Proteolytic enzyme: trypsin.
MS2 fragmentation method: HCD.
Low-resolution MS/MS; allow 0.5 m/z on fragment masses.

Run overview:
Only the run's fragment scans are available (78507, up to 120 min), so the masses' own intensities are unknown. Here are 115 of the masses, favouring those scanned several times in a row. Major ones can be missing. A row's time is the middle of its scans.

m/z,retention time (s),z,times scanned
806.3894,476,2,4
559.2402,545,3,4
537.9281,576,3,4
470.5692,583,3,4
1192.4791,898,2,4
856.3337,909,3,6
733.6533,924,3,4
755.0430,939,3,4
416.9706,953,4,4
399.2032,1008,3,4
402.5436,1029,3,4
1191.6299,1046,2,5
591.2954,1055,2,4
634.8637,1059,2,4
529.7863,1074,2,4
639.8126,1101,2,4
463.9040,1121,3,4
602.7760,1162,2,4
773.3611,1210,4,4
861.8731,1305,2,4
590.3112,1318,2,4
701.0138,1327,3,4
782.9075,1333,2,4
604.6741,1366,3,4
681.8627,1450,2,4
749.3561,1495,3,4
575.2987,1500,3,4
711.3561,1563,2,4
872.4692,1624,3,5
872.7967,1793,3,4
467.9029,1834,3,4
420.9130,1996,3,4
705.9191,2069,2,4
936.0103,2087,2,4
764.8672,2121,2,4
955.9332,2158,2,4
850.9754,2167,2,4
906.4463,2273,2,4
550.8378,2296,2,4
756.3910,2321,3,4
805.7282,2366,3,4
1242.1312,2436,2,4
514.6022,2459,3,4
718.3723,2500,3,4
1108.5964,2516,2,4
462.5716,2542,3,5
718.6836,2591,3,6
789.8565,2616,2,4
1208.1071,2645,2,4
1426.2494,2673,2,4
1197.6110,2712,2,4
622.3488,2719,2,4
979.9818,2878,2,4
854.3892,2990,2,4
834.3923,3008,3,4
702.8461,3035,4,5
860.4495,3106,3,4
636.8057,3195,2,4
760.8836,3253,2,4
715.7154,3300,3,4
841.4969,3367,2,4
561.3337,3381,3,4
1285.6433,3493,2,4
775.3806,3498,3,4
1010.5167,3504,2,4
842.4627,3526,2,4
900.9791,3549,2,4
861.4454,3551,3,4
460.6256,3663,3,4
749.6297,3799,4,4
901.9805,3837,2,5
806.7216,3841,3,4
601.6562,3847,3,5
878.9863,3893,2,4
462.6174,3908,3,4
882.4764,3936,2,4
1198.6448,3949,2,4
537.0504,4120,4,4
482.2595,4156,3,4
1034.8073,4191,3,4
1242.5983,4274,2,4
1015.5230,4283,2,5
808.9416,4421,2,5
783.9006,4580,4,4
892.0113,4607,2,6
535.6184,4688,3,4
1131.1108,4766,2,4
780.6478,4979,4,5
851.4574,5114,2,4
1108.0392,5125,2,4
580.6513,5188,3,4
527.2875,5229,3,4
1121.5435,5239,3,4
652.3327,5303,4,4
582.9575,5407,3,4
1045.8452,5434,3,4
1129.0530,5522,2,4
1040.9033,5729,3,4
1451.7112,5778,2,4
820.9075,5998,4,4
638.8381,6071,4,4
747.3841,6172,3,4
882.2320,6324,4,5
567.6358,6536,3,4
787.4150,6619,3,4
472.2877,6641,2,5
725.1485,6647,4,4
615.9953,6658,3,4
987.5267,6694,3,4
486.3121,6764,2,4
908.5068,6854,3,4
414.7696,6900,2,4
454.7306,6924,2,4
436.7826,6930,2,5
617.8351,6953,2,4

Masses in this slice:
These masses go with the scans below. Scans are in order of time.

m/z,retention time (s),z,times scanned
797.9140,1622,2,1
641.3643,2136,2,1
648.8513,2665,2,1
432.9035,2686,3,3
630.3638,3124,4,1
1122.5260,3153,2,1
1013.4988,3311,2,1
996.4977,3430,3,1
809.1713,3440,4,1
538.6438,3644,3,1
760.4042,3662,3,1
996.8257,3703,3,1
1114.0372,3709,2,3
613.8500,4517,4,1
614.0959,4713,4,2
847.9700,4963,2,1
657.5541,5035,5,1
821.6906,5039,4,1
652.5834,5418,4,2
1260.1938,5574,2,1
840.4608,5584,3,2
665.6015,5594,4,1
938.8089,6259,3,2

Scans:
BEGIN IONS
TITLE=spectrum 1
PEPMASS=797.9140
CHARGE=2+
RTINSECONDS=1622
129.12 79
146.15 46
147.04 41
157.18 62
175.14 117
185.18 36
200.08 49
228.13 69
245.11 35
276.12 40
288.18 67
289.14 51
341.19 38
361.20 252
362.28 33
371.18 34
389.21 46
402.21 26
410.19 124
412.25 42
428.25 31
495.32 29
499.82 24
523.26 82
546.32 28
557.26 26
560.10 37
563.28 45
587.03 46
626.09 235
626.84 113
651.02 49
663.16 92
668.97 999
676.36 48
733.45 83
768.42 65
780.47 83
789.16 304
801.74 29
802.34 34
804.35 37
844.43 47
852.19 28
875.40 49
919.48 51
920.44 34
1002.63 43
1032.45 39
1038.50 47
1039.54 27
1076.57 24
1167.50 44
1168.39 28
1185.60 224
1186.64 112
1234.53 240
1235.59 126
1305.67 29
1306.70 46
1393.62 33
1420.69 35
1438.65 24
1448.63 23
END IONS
Ranked matches:
1) ALSREYAQLSDVSR [confident, 99%]
Labelled peaks:
789.16  precursor-H2O++
361.20  y3+
1234.53  b11+
1235.59  b11+ isotope
410.19  b4-H2O+
175.14  y1+
919.48  b8+
875.40  y8+
676.36  y6+
1038.50  y9+
1306.70  y11-NH3+
563.28  y5+
1167.50  y10+
1032.45  b9+
804.35  y7+
185.18  b2+
245.11  y2-NH3+
1420.69  b13+
920.44  b8+ isotope
1393.62  y12-NH3+
362.28  y3+ isotope
428.25  b4+
1168.39  y10+ isotope
546.32  y5-NH3+
1039.54  y9+ isotope
557.26  b5+

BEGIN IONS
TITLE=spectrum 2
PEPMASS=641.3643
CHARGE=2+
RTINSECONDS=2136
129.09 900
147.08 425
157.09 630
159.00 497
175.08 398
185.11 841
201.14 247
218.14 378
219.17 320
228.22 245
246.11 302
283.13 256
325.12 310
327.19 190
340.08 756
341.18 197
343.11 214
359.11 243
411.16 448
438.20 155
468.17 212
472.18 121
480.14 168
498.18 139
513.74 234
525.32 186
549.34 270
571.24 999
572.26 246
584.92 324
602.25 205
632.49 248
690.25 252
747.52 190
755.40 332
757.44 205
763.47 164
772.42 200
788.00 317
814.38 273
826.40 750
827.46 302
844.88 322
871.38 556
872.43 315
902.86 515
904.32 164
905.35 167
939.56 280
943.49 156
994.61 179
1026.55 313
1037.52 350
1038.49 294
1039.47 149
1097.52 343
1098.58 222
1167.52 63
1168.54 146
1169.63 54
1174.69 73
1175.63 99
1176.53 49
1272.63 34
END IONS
Ranked matches:
1) LAASIAFKEGFK [confident, 99%]
Labelled peaks:
129.09  y1-H2O+
185.11  b2+
826.40  y7+
157.09  a2+
147.08  y1+
1097.52  y10+
755.40  y6+
584.92  y11++
1026.55  y9+
325.12  b4-H2O+
827.46  y7+ isotope
939.56  y8+
549.34  y10++
632.49  precursor-H2O++
228.22  a3+
513.74  y9++
1098.58  y10+ isotope
343.11  b4+
480.14  y4+
438.20  b5-H2O+
1168.54  y11+
1169.63  y11+ isotope

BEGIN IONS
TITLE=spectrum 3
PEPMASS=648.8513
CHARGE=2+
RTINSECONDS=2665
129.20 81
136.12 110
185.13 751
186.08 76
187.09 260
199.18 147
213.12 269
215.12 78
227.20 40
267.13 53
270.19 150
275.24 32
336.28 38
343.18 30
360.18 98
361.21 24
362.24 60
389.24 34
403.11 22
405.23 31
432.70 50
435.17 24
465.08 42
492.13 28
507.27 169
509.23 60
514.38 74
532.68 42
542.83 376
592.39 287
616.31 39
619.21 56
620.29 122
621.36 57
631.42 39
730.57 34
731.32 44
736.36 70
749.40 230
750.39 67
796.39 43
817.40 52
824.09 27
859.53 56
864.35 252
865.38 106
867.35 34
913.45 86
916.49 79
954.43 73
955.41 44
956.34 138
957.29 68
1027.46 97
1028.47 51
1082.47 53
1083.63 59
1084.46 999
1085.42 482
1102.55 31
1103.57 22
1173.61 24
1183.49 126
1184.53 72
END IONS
Ranked matches:
1) IVGYDEIFGRK [confident, 99%]
Labelled peaks:
1084.46  y9+
185.13  a2+
1085.42  y9+ isotope
542.83  y9++
592.39  y10++
213.12  b2+
864.35  y7+
749.40  y6+
507.27  y4+
270.19  b3+
1183.49  y10+
620.29  y5+
136.12  Y immonium
865.38  y7+ isotope
360.18  y3+
1027.46  y8+
129.20  y1-H2O+
514.38  y8++
1184.53  y10+ isotope
750.39  y6+ isotope
621.36  y5+ isotope
1028.47  y8+ isotope
432.70  y7++
731.32  y6-H2O+
405.23  a4+
343.18  y3-NH3+
361.21  y3+ isotope

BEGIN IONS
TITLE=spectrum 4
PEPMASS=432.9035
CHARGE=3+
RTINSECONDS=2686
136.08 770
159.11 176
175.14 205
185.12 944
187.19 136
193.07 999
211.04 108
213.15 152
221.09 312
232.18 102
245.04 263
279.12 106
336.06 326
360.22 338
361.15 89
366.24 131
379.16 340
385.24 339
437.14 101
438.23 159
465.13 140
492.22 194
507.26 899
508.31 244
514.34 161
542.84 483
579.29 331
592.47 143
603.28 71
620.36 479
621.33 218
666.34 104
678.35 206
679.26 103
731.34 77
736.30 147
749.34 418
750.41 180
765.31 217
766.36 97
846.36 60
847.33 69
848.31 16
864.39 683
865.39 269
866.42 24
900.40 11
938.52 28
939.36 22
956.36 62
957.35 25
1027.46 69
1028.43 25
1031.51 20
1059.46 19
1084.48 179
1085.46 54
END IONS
Same neutral mass as scan 3, at another charge and at about the same time. The peaks in common include scan 3's y5+, y6+, y7+, y8+, y8++, y9+, y9++ and y10++.
Ranked matches:
1) IVGYDEIFGRK [confident, 99%]
Labelled peaks:
185.12  a2+
507.26  y4+
136.08  Y immonium
864.39  y7+
542.84  y9++
620.36  y5+
749.34  y6+
360.22  y3+
865.39  y7+ isotope
508.31  y4+ isotope
621.33  y5+ isotope
750.41  y6+ isotope
1084.48  y9+
514.34  y8++
213.15  b2+
592.47  y10++
366.24  y6-H2O++
361.15  y3+ isotope
731.34  y6-H2O+
603.28  y5-NH3+
847.33  y7-NH3+
1027.46  y8+
846.36  y7-H2O+
1085.46  y9+ isotope
1028.43  y8+ isotope
848.31  y7-NH3+ isotope

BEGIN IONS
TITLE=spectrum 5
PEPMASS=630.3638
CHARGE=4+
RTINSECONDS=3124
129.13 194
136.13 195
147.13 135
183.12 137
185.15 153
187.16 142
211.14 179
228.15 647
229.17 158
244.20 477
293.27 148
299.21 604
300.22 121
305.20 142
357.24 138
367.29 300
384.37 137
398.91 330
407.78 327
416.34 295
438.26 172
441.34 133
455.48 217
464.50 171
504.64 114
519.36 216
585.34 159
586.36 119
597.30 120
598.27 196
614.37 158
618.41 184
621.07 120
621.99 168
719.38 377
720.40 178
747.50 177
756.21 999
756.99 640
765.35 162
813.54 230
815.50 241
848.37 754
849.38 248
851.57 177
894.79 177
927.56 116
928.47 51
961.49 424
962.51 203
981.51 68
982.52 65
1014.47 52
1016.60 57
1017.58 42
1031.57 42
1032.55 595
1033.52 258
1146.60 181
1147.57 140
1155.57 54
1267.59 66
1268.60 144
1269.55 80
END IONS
Ranked matches:
1) RALGVTTGILPWN(deam)FPFFLIARK [probable, 90%]
Labelled peaks:
756.21  b8+
228.15  b2+
244.20  y4++
961.49  y16++
598.27  b6+
129.13  a1+ or y1-H2O+
1146.60  y20++
211.14  b2-NH3+
747.50  y6+
851.57  b9-H2O+
357.24  y3-NH3+
147.13  y1+
1016.60  b18++

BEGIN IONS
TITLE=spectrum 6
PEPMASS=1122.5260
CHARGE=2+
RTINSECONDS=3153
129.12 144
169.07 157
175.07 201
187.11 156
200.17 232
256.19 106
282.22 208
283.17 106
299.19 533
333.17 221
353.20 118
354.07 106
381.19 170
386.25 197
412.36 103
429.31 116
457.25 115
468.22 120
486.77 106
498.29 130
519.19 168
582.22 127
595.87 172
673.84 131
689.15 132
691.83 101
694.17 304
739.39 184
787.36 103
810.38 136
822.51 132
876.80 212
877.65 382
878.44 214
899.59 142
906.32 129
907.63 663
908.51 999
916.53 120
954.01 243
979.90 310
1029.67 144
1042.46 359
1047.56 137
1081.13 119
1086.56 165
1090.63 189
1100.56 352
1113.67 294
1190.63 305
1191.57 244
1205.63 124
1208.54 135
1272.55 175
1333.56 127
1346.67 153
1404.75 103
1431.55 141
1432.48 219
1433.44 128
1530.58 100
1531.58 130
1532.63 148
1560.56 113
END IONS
Ranked matches:
1) QAVVSAQ(deam)SSLDAM(ox)EAGYSVGTR [possible, 55%]
2) another sequence or form [possible, 45%]
Labelled peaks:
299.19  b3+
1113.67  precursor-H2O++
200.17  b2+
333.17  y3+
282.22  b3-NH3+
175.07  y1+
739.39  y7+
1272.55  y12+
381.19  b4-NH3+
519.19  y5+
1086.56  y10+
810.38  y8+
468.22  b5-NH3+
457.25  a5+

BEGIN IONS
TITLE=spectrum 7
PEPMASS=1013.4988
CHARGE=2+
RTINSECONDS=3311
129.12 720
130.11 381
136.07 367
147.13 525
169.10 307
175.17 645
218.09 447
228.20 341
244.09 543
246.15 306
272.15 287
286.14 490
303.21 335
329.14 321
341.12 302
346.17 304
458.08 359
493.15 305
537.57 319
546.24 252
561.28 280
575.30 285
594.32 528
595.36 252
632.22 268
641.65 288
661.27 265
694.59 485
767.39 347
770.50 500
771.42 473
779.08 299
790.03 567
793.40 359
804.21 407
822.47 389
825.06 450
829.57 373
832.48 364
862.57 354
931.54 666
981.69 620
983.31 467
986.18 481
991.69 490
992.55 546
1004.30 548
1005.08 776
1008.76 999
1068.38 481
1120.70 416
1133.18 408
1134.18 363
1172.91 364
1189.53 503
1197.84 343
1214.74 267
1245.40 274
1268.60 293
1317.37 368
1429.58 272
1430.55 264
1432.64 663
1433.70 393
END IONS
Ranked matches:
1) RDYGVQLVEEGADTFQAK [confident, 99%]
Labelled peaks:
129.12  a1+
931.54  b8+
1432.64  b13+
1004.30  precursor-H2O++
244.09  a2+
594.32  y5+
147.13  y1+
1189.53  b10+
218.09  y2+
1433.70  b13+ isotope
136.07  Y immonium
832.48  b7+
493.15  y4+
346.17  y3+
272.15  b2+
595.36  y5+ isotope

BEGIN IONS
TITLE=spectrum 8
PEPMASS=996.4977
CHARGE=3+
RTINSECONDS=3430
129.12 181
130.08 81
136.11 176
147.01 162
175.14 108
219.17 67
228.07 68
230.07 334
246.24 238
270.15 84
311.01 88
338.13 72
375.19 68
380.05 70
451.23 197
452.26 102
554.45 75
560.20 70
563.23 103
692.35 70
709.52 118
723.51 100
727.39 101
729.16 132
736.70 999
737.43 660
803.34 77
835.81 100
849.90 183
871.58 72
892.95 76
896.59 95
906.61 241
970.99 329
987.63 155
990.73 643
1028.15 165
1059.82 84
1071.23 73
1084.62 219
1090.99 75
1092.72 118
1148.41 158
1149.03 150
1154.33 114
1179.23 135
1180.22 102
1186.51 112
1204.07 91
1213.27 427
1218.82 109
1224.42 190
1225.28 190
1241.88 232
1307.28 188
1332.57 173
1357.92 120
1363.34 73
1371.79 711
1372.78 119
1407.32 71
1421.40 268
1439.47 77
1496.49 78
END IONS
Ranked matches:
1) RAVIESENSAERDQLLENLQEGMEVK [confident, 99%]
Labelled peaks:
1371.79  b24++
990.73  precursor-H2O+++
1213.27  b21++
970.99  b17++
1421.40  b25++
906.61  b16++
246.24  y2+
1241.88  b22++
1084.62  b19++
1307.28  b23++
849.90  b15++
129.12  a1+ or y1-H2O+
1028.15  b18++
147.01  y1+
1148.41  b20++
729.16  b13++ or y19-H2O+++
1186.51  b11+
563.23  y5+
723.51  b19+++
1204.07  b21-H2O++
803.34  y7-NH3+
1407.32  y25-H2O++
692.35  y6+
375.19  y3+

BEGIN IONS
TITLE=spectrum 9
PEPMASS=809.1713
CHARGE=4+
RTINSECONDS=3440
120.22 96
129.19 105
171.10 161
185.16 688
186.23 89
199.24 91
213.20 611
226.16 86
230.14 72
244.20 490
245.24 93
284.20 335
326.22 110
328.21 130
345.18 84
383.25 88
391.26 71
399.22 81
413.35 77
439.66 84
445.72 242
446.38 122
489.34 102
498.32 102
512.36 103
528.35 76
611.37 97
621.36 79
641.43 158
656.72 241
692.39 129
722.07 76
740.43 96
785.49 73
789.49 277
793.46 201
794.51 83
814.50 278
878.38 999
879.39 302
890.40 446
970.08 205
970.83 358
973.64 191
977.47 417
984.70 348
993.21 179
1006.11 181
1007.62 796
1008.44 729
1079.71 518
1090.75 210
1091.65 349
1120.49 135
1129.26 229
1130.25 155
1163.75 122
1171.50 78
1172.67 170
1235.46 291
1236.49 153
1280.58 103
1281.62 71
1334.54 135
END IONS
Ranked matches:
1) VLLYTDGRPDKPYHGQIGFVSPTAEFTPK [confident, 99%]
Labelled peaks:
185.16  a2+
213.20  b2+
1079.71  b19++
244.20  y2+
890.40  y8+
977.47  y9+
814.50  b22+++
445.72  y8++
1129.26  b20++
793.46  y7+
1006.11  b18++
1172.67  b21++
328.21  y3-NH3+
692.39  y6+
1163.75  b21-H2O++
326.22  b3+
129.19  y1-H2O+
1280.58  y12+
489.34  b4+
120.22  F immonium
740.43  y20+++
226.16  y2-H2O+
345.18  y3+
794.51  y7+ isotope
621.36  y5+
1281.62  y12+ isotope

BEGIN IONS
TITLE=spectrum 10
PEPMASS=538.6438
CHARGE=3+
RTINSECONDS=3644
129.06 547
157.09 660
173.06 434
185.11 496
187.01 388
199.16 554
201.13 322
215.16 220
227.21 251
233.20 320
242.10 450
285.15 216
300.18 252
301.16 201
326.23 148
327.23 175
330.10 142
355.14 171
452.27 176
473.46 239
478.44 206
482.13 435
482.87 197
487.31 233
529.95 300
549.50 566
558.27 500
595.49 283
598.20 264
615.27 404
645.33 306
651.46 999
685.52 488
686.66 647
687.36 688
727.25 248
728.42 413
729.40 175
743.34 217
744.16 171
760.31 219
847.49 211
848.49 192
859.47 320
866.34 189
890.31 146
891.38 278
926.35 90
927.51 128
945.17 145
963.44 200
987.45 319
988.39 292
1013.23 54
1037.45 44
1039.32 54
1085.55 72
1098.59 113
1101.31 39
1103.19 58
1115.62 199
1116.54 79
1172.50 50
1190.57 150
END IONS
Ranked matches:
1) GALASVQQMIQLARK [confident, 99%]
Labelled peaks:
651.46  y11++
687.36  y12++
129.06  b2+
558.27  y9++
242.10  b3+
728.42  y6+
615.27  y5+
859.47  y7+
987.45  y8+
487.31  y4+
743.34  y13++
285.15  y2-H2O+ or a4+
1115.62  y9+
729.40  y6+ isotope
330.10  y8+++
1098.59  y9-NH3+
1116.54  y9+ isotope

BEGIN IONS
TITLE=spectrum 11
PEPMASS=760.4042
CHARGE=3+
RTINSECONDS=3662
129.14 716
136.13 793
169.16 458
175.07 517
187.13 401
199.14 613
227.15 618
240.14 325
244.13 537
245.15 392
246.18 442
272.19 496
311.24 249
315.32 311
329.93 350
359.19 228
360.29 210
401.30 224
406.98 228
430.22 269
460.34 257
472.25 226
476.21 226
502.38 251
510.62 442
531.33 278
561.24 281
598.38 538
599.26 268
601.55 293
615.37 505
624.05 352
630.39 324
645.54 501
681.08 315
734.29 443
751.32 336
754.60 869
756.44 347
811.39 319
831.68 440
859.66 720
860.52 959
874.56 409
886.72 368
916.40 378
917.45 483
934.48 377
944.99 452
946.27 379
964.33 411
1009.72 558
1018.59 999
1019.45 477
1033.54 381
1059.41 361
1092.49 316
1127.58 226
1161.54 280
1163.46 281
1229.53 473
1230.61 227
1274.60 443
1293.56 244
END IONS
Ranked matches:
1) SRFGLPIYVPEREASMLASR [confident, 99%]
Labelled peaks:
1018.59  y18++
754.60  precursor-H2O+++
136.13  Y immonium
1009.72  b18++
244.13  b2+
175.07  y1+
917.45  b16++
944.99  y17++
1033.54  b9+
934.48  b8+
624.05  y11++
329.93  b6++
811.39  y14++
561.24  b5+
430.22  b4-H2O+

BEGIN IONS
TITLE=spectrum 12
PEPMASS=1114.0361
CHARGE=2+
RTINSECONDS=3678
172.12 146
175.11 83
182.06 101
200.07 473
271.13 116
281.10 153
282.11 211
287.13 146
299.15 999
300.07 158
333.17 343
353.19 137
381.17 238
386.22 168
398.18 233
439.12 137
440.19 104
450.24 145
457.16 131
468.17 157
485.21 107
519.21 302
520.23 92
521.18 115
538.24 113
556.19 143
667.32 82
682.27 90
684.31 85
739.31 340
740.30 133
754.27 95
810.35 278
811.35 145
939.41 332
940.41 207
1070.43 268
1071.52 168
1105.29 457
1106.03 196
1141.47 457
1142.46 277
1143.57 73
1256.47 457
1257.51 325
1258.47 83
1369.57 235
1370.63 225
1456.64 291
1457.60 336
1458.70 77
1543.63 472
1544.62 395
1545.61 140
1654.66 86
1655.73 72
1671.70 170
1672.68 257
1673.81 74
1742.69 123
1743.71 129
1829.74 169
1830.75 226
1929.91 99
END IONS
Ranked matches:
1) QAVVSAQSSLDAMEAGYSVGTR [confident, 99%]
Labelled peaks:
299.15  b3+
200.07  b2+
1543.63  y15+
1256.47  y12+
1141.47  y11+
1105.29  precursor-H2O++
1544.62  y15+ isotope
333.17  y3+
739.31  y7+
939.41  y9+
1257.51  y12+ isotope
519.21  y5+
1456.64  y14+
810.35  y8+
1142.46  y11+ isotope
1070.43  y10+
381.17  b4-NH3+
1369.57  y13+
398.18  b4+
1830.75  y18+ isotope
1370.63  y13+ isotope
282.11  b3-NH3+
940.41  y9+ isotope
1671.70  y16+
1829.74  y18+
1071.52  y10+ isotope
468.17  b5-NH3+
281.10  b3-H2O+
172.12  a2+
811.35  y8+ isotope
556.19  b6+
740.30  y7+ isotope
457.16  a5+
1743.71  y17+ isotope
1742.69  y17+
271.13  a3+
538.24  b6-H2O+
485.21  b5+
182.06  b2-H2O+
754.27  b8-NH3+
520.23  y5+ isotope
682.27  y6+
1654.66  y16-NH3+
684.31  b7+
175.11  y1+
667.32  b7-NH3+
1655.73  y16-NH3+ isotope

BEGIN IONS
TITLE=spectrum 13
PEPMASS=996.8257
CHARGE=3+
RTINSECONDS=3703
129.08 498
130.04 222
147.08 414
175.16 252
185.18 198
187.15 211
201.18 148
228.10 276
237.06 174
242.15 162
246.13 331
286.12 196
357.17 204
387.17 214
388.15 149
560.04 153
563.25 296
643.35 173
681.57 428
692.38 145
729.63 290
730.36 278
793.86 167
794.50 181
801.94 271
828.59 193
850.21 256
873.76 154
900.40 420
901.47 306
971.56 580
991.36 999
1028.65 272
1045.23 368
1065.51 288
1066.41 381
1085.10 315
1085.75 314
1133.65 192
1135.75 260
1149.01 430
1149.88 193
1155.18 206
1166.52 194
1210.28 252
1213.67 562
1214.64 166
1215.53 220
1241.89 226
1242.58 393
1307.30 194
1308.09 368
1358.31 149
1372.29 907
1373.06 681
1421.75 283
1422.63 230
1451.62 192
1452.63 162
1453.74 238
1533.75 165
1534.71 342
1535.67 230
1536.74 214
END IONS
Relative to scan 8, the neutral mass is about 0.98 Da heavier. Recurring here: that scan's b19++, b21++, b24++, b25++, y1+, y2+, y5+ and y6+.
Ranked matches:
1) RAVIESEN(deam)SAERDQLLENLQEGMEVK [probable, 90%]
Labelled peaks:
1372.29  b24++
971.56  b17++
1213.67  b21++
129.08  a1+ or y1-H2O+
1149.01  b20++
900.40  b8+
147.08  y1+
1242.58  b22++
1045.23  y18++
1308.09  b23++
246.13  y2+
1085.10  b19++
563.25  y5+
1421.75  b25++
228.10  b2+
1028.65  b18++
357.17  y3-H2O+
828.59  b22+++
793.86  b14++
692.38  y6+

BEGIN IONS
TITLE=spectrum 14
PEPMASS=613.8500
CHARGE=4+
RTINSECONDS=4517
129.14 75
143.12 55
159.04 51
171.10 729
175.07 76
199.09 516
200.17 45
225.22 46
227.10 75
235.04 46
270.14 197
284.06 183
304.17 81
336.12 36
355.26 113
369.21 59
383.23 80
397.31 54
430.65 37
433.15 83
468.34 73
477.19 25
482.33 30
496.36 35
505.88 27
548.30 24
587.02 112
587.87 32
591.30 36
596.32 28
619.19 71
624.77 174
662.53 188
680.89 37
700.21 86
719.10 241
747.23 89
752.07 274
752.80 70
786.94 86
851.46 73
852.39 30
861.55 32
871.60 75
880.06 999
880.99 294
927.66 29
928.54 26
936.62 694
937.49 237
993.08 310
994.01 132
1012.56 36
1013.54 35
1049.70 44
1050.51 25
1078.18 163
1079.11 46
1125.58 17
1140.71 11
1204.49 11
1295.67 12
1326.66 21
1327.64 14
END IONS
Ranked matches:
1) VVVGLLLGEVIRTNELKADEER [confident, 99%]
Labelled peaks:
880.06  y15++
171.10  a2+
936.62  y16++
199.09  b2+
993.08  y17++
752.07  y20+++
719.10  y19+++
270.14  a3+
662.53  y17+++
624.77  b12++ or y16+++
1078.18  y19++
355.26  b4+
587.02  y15+++
747.23  y6+
786.94  y13++
700.21  y18+++
433.15  y3+
304.17  y2+
175.07  y1+
851.46  y14++
468.34  b5+
619.19  y5+
1049.70  y18++
680.89  y11++
430.65  y7++
548.30  y4+
1204.49  y10+

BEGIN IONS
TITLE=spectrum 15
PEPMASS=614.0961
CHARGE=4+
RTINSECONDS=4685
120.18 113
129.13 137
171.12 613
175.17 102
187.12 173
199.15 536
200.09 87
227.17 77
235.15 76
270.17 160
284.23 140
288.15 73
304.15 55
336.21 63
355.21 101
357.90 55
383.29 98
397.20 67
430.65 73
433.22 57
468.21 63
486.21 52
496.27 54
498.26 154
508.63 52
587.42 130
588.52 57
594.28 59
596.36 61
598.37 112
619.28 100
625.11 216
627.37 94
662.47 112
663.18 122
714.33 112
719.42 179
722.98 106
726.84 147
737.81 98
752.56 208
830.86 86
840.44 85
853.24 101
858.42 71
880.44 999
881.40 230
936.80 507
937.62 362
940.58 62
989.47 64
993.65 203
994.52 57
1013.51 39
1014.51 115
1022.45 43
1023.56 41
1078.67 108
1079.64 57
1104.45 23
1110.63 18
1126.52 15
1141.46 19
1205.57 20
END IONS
Compared with scan 14, the neutral mass is about 0.98 Da heavier. Shared peaks include scan 14's y3+, y5+, y7++, y15+++, y16++, y19++, y19+++ and y20+++.
Ranked matches:
1) VVVGLLLGEVIRTN(deam)ELKADEER [probable, 85%]
2) another sequence or form [unlikely, 15%]
Labelled peaks:
880.44  y15++ or b9+
171.12  a2+
199.15  b2+
936.80  y16++
625.11  b12++ or y16+++
752.56  y20+++
993.65  y17++
719.42  y19+++
270.17  a3+
587.42  y15+++
1078.67  y19++
175.17  y1+
355.21  b4+
619.28  y5+
737.81  y12++
430.65  y7++
989.47  y8+
468.21  b5+
433.22  y3+
304.15  y2+
1104.45  y9+
1205.57  y10+

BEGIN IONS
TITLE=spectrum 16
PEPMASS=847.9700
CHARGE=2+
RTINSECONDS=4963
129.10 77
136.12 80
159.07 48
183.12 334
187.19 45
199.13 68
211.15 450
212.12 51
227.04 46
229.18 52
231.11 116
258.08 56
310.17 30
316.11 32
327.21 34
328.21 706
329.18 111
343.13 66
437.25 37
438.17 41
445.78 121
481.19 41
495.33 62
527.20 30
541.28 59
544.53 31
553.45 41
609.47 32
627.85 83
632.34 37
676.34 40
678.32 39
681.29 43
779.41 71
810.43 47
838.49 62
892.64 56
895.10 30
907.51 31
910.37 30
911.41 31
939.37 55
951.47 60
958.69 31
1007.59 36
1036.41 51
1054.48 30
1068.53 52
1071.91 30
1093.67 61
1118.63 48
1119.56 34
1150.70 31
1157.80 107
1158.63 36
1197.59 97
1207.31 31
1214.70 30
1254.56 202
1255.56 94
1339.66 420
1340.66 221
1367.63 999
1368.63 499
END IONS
Ranked matches:
1) GIRLLQEEEEGLPLV [confident, 99%]
Labelled peaks:
1367.63  b12+
328.21  y3+
1368.63  y12+
1339.66  a12+
1254.56  b11+
231.11  y2+
1197.59  b10+
1255.56  y11+
627.85  b11++
939.37  b8+
1068.53  b9+
810.43  b7+
681.29  b6+
481.19  y5-NH3+
553.45  b5+
327.21  b3+

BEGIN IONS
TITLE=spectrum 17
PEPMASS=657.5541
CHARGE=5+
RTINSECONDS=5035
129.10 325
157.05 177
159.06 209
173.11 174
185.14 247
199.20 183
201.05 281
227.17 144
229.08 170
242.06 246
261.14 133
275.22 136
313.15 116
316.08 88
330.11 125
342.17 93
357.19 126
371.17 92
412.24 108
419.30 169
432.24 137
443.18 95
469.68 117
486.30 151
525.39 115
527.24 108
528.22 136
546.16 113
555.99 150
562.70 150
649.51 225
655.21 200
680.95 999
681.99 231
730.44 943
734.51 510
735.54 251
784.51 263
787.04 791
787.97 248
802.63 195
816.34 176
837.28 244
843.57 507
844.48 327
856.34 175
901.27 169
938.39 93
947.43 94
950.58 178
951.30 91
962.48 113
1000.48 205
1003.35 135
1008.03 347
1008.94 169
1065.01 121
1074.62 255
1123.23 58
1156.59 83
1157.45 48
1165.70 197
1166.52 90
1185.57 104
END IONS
Ranked matches:
1) VALQDAGLSVSDIDDVILVGGQTRMPMVQKK [probable, 90%]
Labelled peaks:
680.95  y12++
730.44  y6+
787.04  y14++
843.57  y15++
1008.03  y18++
129.10  y1-H2O+
1074.62  b22-H2O++
655.21  b7+
1165.70  y21++
950.58  y17++
856.34  b17++
275.22  y2+
1065.01  y19++
962.48  b19++
412.24  b4+
527.24  b5+
1156.59  b12+
1157.45  b12+ isotope

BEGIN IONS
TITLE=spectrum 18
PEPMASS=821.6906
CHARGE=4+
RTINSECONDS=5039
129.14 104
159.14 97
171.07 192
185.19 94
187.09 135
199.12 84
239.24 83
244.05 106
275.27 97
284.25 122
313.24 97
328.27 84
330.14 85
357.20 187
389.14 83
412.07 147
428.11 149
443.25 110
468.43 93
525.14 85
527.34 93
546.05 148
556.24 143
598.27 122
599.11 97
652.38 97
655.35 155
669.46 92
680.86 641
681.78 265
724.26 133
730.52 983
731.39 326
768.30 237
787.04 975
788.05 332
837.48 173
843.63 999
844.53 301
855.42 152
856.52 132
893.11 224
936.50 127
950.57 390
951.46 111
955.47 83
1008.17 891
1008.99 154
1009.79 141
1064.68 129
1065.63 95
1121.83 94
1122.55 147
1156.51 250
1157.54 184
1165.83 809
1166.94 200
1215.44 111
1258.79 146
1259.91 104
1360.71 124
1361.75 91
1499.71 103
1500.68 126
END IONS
Same neutral mass as scan 17, at another charge and at about the same time. The peaks in common include that scan's y2+, y12++, y14++, y15++, y17++, y18++, y19++ and y21++.
Ranked matches:
1) VALQDAGLSVSDIDDVILVGGQTRMPMVQKK [confident, 99%]
Labelled peaks:
843.63  y15++
730.52  y6+ or y13++
787.04  y14++
1008.17  y18++
1165.83  y21++
680.86  y12++
950.57  y17++
1156.51  b12+
768.30  b8+
893.11  y16++
171.07  b2+
1157.54  b12+ isotope
837.48  b9-H2O+
655.35  b7+
855.42  b9+
412.07  b4+
1122.55  y20++
1258.79  y23++
1064.68  y19++
936.50  b10-H2O+
1500.68  y28++
1360.71  y12+
598.27  b6+
284.25  b3+
1215.44  y22++
1499.71  b15+
275.27  y2+
652.38  y11++
527.34  b5+
1361.75  y12+ isotope
328.27  b7++

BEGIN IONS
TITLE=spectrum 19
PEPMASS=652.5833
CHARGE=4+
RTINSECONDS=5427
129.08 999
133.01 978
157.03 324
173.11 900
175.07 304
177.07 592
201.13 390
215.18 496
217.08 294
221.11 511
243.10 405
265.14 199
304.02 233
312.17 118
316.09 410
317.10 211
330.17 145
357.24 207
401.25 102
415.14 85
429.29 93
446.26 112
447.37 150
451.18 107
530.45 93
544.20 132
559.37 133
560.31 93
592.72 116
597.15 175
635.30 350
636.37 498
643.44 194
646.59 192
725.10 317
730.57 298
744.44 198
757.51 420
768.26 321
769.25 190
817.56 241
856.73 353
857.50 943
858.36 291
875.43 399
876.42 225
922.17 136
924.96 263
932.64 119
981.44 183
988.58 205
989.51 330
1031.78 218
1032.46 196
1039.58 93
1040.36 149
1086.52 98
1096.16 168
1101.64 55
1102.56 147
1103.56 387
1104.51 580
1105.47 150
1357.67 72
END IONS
Ranked matches:
1) GVMLQTLDSLWKEHLAAM(ox)DYLR selected as M+1 [probable, 95%]
Labelled peaks:
129.08  a2+
875.43  y14++
1103.56  y18++
157.03  b2+
175.07  y1+
817.56  y20+++
357.24  y5++
1040.36  b10-H2O+
932.64  y15++
451.18  y3+
401.25  b4+
1039.58  y17++

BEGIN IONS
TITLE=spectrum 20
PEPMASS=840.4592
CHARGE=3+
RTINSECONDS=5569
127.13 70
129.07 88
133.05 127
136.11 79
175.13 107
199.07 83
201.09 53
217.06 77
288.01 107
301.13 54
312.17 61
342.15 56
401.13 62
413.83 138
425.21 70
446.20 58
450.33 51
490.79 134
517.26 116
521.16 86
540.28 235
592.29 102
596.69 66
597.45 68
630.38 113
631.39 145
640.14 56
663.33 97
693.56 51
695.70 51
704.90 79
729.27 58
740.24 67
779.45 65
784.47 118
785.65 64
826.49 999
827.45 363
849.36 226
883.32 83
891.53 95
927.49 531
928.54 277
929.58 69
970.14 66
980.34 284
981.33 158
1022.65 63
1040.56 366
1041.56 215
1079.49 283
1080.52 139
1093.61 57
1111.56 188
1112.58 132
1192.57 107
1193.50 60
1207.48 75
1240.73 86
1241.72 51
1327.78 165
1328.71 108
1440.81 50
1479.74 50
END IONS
Ranked matches:
1) ALHQAAAGEMVLSEALTPVLAASLR [confident, 99%]
Labelled peaks:
826.49  y8+
927.49  y9+
1040.56  y10+
827.45  y8+ isotope
980.34  b10+
1079.49  b11+
928.54  y9+ isotope
540.28  b11++
849.36  b9+
1041.56  y10+ isotope
1111.56  y11+
1327.78  y13+
981.33  b10+ isotope
631.39  b13-H2O++
1080.52  b11+ isotope
413.83  y8++
490.79  b10++
1112.58  y11+ isotope
517.26  y5+
630.38  y6+
1328.71  y13+ isotope
1192.57  b12+
175.13  y1+
592.29  b6+
663.33  b7+
891.53  y17-H2O++
1240.73  y12+
521.16  b5+
704.90  b14++
425.21  b9++
740.24  b15++
596.69  b12++
1022.65  y10-H2O+
1193.50  b12+ isotope
446.20  y4+
1093.61  y11-H2O+
450.33  b4+
1241.72  y12+ isotope
1440.81  y14+
1479.74  b15+

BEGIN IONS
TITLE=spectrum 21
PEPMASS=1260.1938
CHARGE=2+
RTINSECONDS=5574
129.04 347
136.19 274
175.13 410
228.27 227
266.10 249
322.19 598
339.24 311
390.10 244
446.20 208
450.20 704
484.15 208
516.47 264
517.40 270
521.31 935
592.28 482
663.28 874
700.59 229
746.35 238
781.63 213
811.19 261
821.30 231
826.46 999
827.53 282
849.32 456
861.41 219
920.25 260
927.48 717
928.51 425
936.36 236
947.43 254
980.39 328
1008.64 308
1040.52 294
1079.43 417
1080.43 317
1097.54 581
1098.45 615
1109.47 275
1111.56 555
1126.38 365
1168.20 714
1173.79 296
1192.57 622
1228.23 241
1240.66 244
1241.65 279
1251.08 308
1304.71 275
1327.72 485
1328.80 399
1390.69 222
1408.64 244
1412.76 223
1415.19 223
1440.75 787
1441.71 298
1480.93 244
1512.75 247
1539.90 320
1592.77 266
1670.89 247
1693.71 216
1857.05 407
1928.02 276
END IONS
The same neutral mass as scan 20, at another charge and at about the same time. Recurring here: scan 20's y5+, y8+, y9+, y10+, y11+, y12+, y13+ and y14+.
Ranked matches:
1) ALHQAAAGEMVLSEALTPVLAASLR [probable, 90%]
Labelled peaks:
826.46  y8+
521.31  b5+
663.28  b7+
1440.75  y14+
927.48  y9+
1168.20  y23++
450.20  b4+
1192.57  b12+
322.19  b3+
1111.56  y11+
1327.72  y13+
592.28  b6+
849.32  b9+
928.51  y9+ isotope
1079.43  b11+
175.13  y1+
1857.05  y18+
1328.80  y13+ isotope
980.39  b10+
1539.90  y15+
1080.43  b11+ isotope
1251.08  precursor-H2O++
1441.71  y14+ isotope
1040.52  y10+
827.53  y8+ isotope
1928.02  y19+
517.40  y5+
1592.77  b16+
1670.89  y16+
1240.66  y12+
1408.64  b14+
821.30  a9+
1390.69  b14-H2O+
1693.71  b17+
446.20  y4+

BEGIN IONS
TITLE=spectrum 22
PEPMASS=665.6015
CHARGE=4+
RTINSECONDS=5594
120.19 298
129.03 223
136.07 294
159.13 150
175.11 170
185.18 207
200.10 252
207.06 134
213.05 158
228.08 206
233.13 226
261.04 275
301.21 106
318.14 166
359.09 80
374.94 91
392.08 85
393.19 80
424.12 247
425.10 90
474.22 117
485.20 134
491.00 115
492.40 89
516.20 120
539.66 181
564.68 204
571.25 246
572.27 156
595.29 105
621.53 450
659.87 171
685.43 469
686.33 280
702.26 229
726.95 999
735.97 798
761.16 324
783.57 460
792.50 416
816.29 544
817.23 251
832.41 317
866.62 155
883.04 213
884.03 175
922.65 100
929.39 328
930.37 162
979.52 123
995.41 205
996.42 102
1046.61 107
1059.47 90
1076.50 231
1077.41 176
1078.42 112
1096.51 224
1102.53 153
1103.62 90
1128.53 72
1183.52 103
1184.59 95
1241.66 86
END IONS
Ranked matches:
1) IALGHHRDDILQTLFLNMFYGGK [confident, 99%]
Labelled peaks:
726.95  b13-H2O++
735.97  b13++
816.29  y7+
685.43  b12++
783.57  b14-H2O++
621.53  b11++
792.50  b14++
929.39  y8+
136.07  Y immonium
261.04  y3+
817.23  y7+ isotope
424.12  y4+
571.25  y5+
1076.50  y9+
702.26  y6+
129.03  y1-H2O+
185.18  b2+
564.68  b10++
1077.41  y9+ isotope
930.37  y8+ isotope
979.52  b17++
474.22  b5-H2O+
595.29  y10++
922.65  b16++
1059.47  y9-NH3+
425.10  y4+ isotope
1241.66  b11+
1128.53  b10+

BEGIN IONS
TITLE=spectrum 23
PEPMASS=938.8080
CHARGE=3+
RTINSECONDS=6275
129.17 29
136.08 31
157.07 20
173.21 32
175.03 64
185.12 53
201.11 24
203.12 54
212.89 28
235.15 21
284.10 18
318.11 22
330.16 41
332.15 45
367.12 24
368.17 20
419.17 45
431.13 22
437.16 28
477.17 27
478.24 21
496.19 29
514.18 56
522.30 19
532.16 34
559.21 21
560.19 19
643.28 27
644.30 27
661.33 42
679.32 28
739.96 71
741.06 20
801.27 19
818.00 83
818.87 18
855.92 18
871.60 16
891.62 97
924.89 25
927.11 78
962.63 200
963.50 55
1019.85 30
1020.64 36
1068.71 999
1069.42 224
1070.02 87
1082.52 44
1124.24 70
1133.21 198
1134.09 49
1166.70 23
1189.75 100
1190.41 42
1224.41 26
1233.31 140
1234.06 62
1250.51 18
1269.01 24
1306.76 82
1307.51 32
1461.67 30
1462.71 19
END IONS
Ranked matches:
1) TTFSLEPDAAFGVPSPDLIQYFSRR [confident, 99%]
Labelled peaks:
1068.71  y19++
962.63  y17++ or b9+
1133.21  y20++
1233.31  y22++
1189.75  y21++
891.62  y15++
818.00  y14++
1306.76  y23++
927.11  y16++
739.96  y12++
203.12  b2+
185.12  b2-H2O+
332.15  b3-H2O+
419.17  b4-H2O+
1082.52  y8+
661.33  b6-H2O+
136.08  Y immonium
437.16  b4+
679.32  b6+

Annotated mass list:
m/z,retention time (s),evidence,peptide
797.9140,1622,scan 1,ALSREYAQLSDVSR
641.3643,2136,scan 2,LAASIAFKEGFK
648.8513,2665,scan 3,IVGYDEIFGRK
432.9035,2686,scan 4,IVGYDEIFGRK
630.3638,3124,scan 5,RALGVTTGILPWN(deam)FPFFLIARK
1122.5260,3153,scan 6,QAVVSAQ(deam)SSLDAM(ox)EAGYSVGTR (uncertain)
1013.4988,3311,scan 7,RDYGVQLVEEGADTFQAK
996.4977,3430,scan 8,RAVIESENSAERDQLLENLQEGMEVK
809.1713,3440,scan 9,VLLYTDGRPDKPYHGQIGFVSPTAEFTPK
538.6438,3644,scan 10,GALASVQQMIQLARK
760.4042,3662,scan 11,SRFGLPIYVPEREASMLASR
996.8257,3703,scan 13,RAVIESEN(deam)SAERDQLLENLQEGMEVK
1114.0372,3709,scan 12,QAVVSAQSSLDAMEAGYSVGTR
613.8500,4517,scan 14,VVVGLLLGEVIRTNELKADEER
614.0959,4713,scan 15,VVVGLLLGEVIRTN(deam)ELKADEER
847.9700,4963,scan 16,GIRLLQEEEEGLPLV
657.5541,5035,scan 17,VALQDAGLSVSDIDDVILVGGQTRMPMVQKK
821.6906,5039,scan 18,VALQDAGLSVSDIDDVILVGGQTRMPMVQKK
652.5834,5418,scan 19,GVMLQTLDSLWKEHLAAM(ox)DYLR selected as M+1
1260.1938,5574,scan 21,ALHQAAAGEMVLSEALTPVLAASLR
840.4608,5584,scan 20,ALHQAAAGEMVLSEALTPVLAASLR
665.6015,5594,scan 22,IALGHHRDDILQTLFLNMFYGGK
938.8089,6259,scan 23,TTFSLEPDAAFGVPSPDLIQYFSRR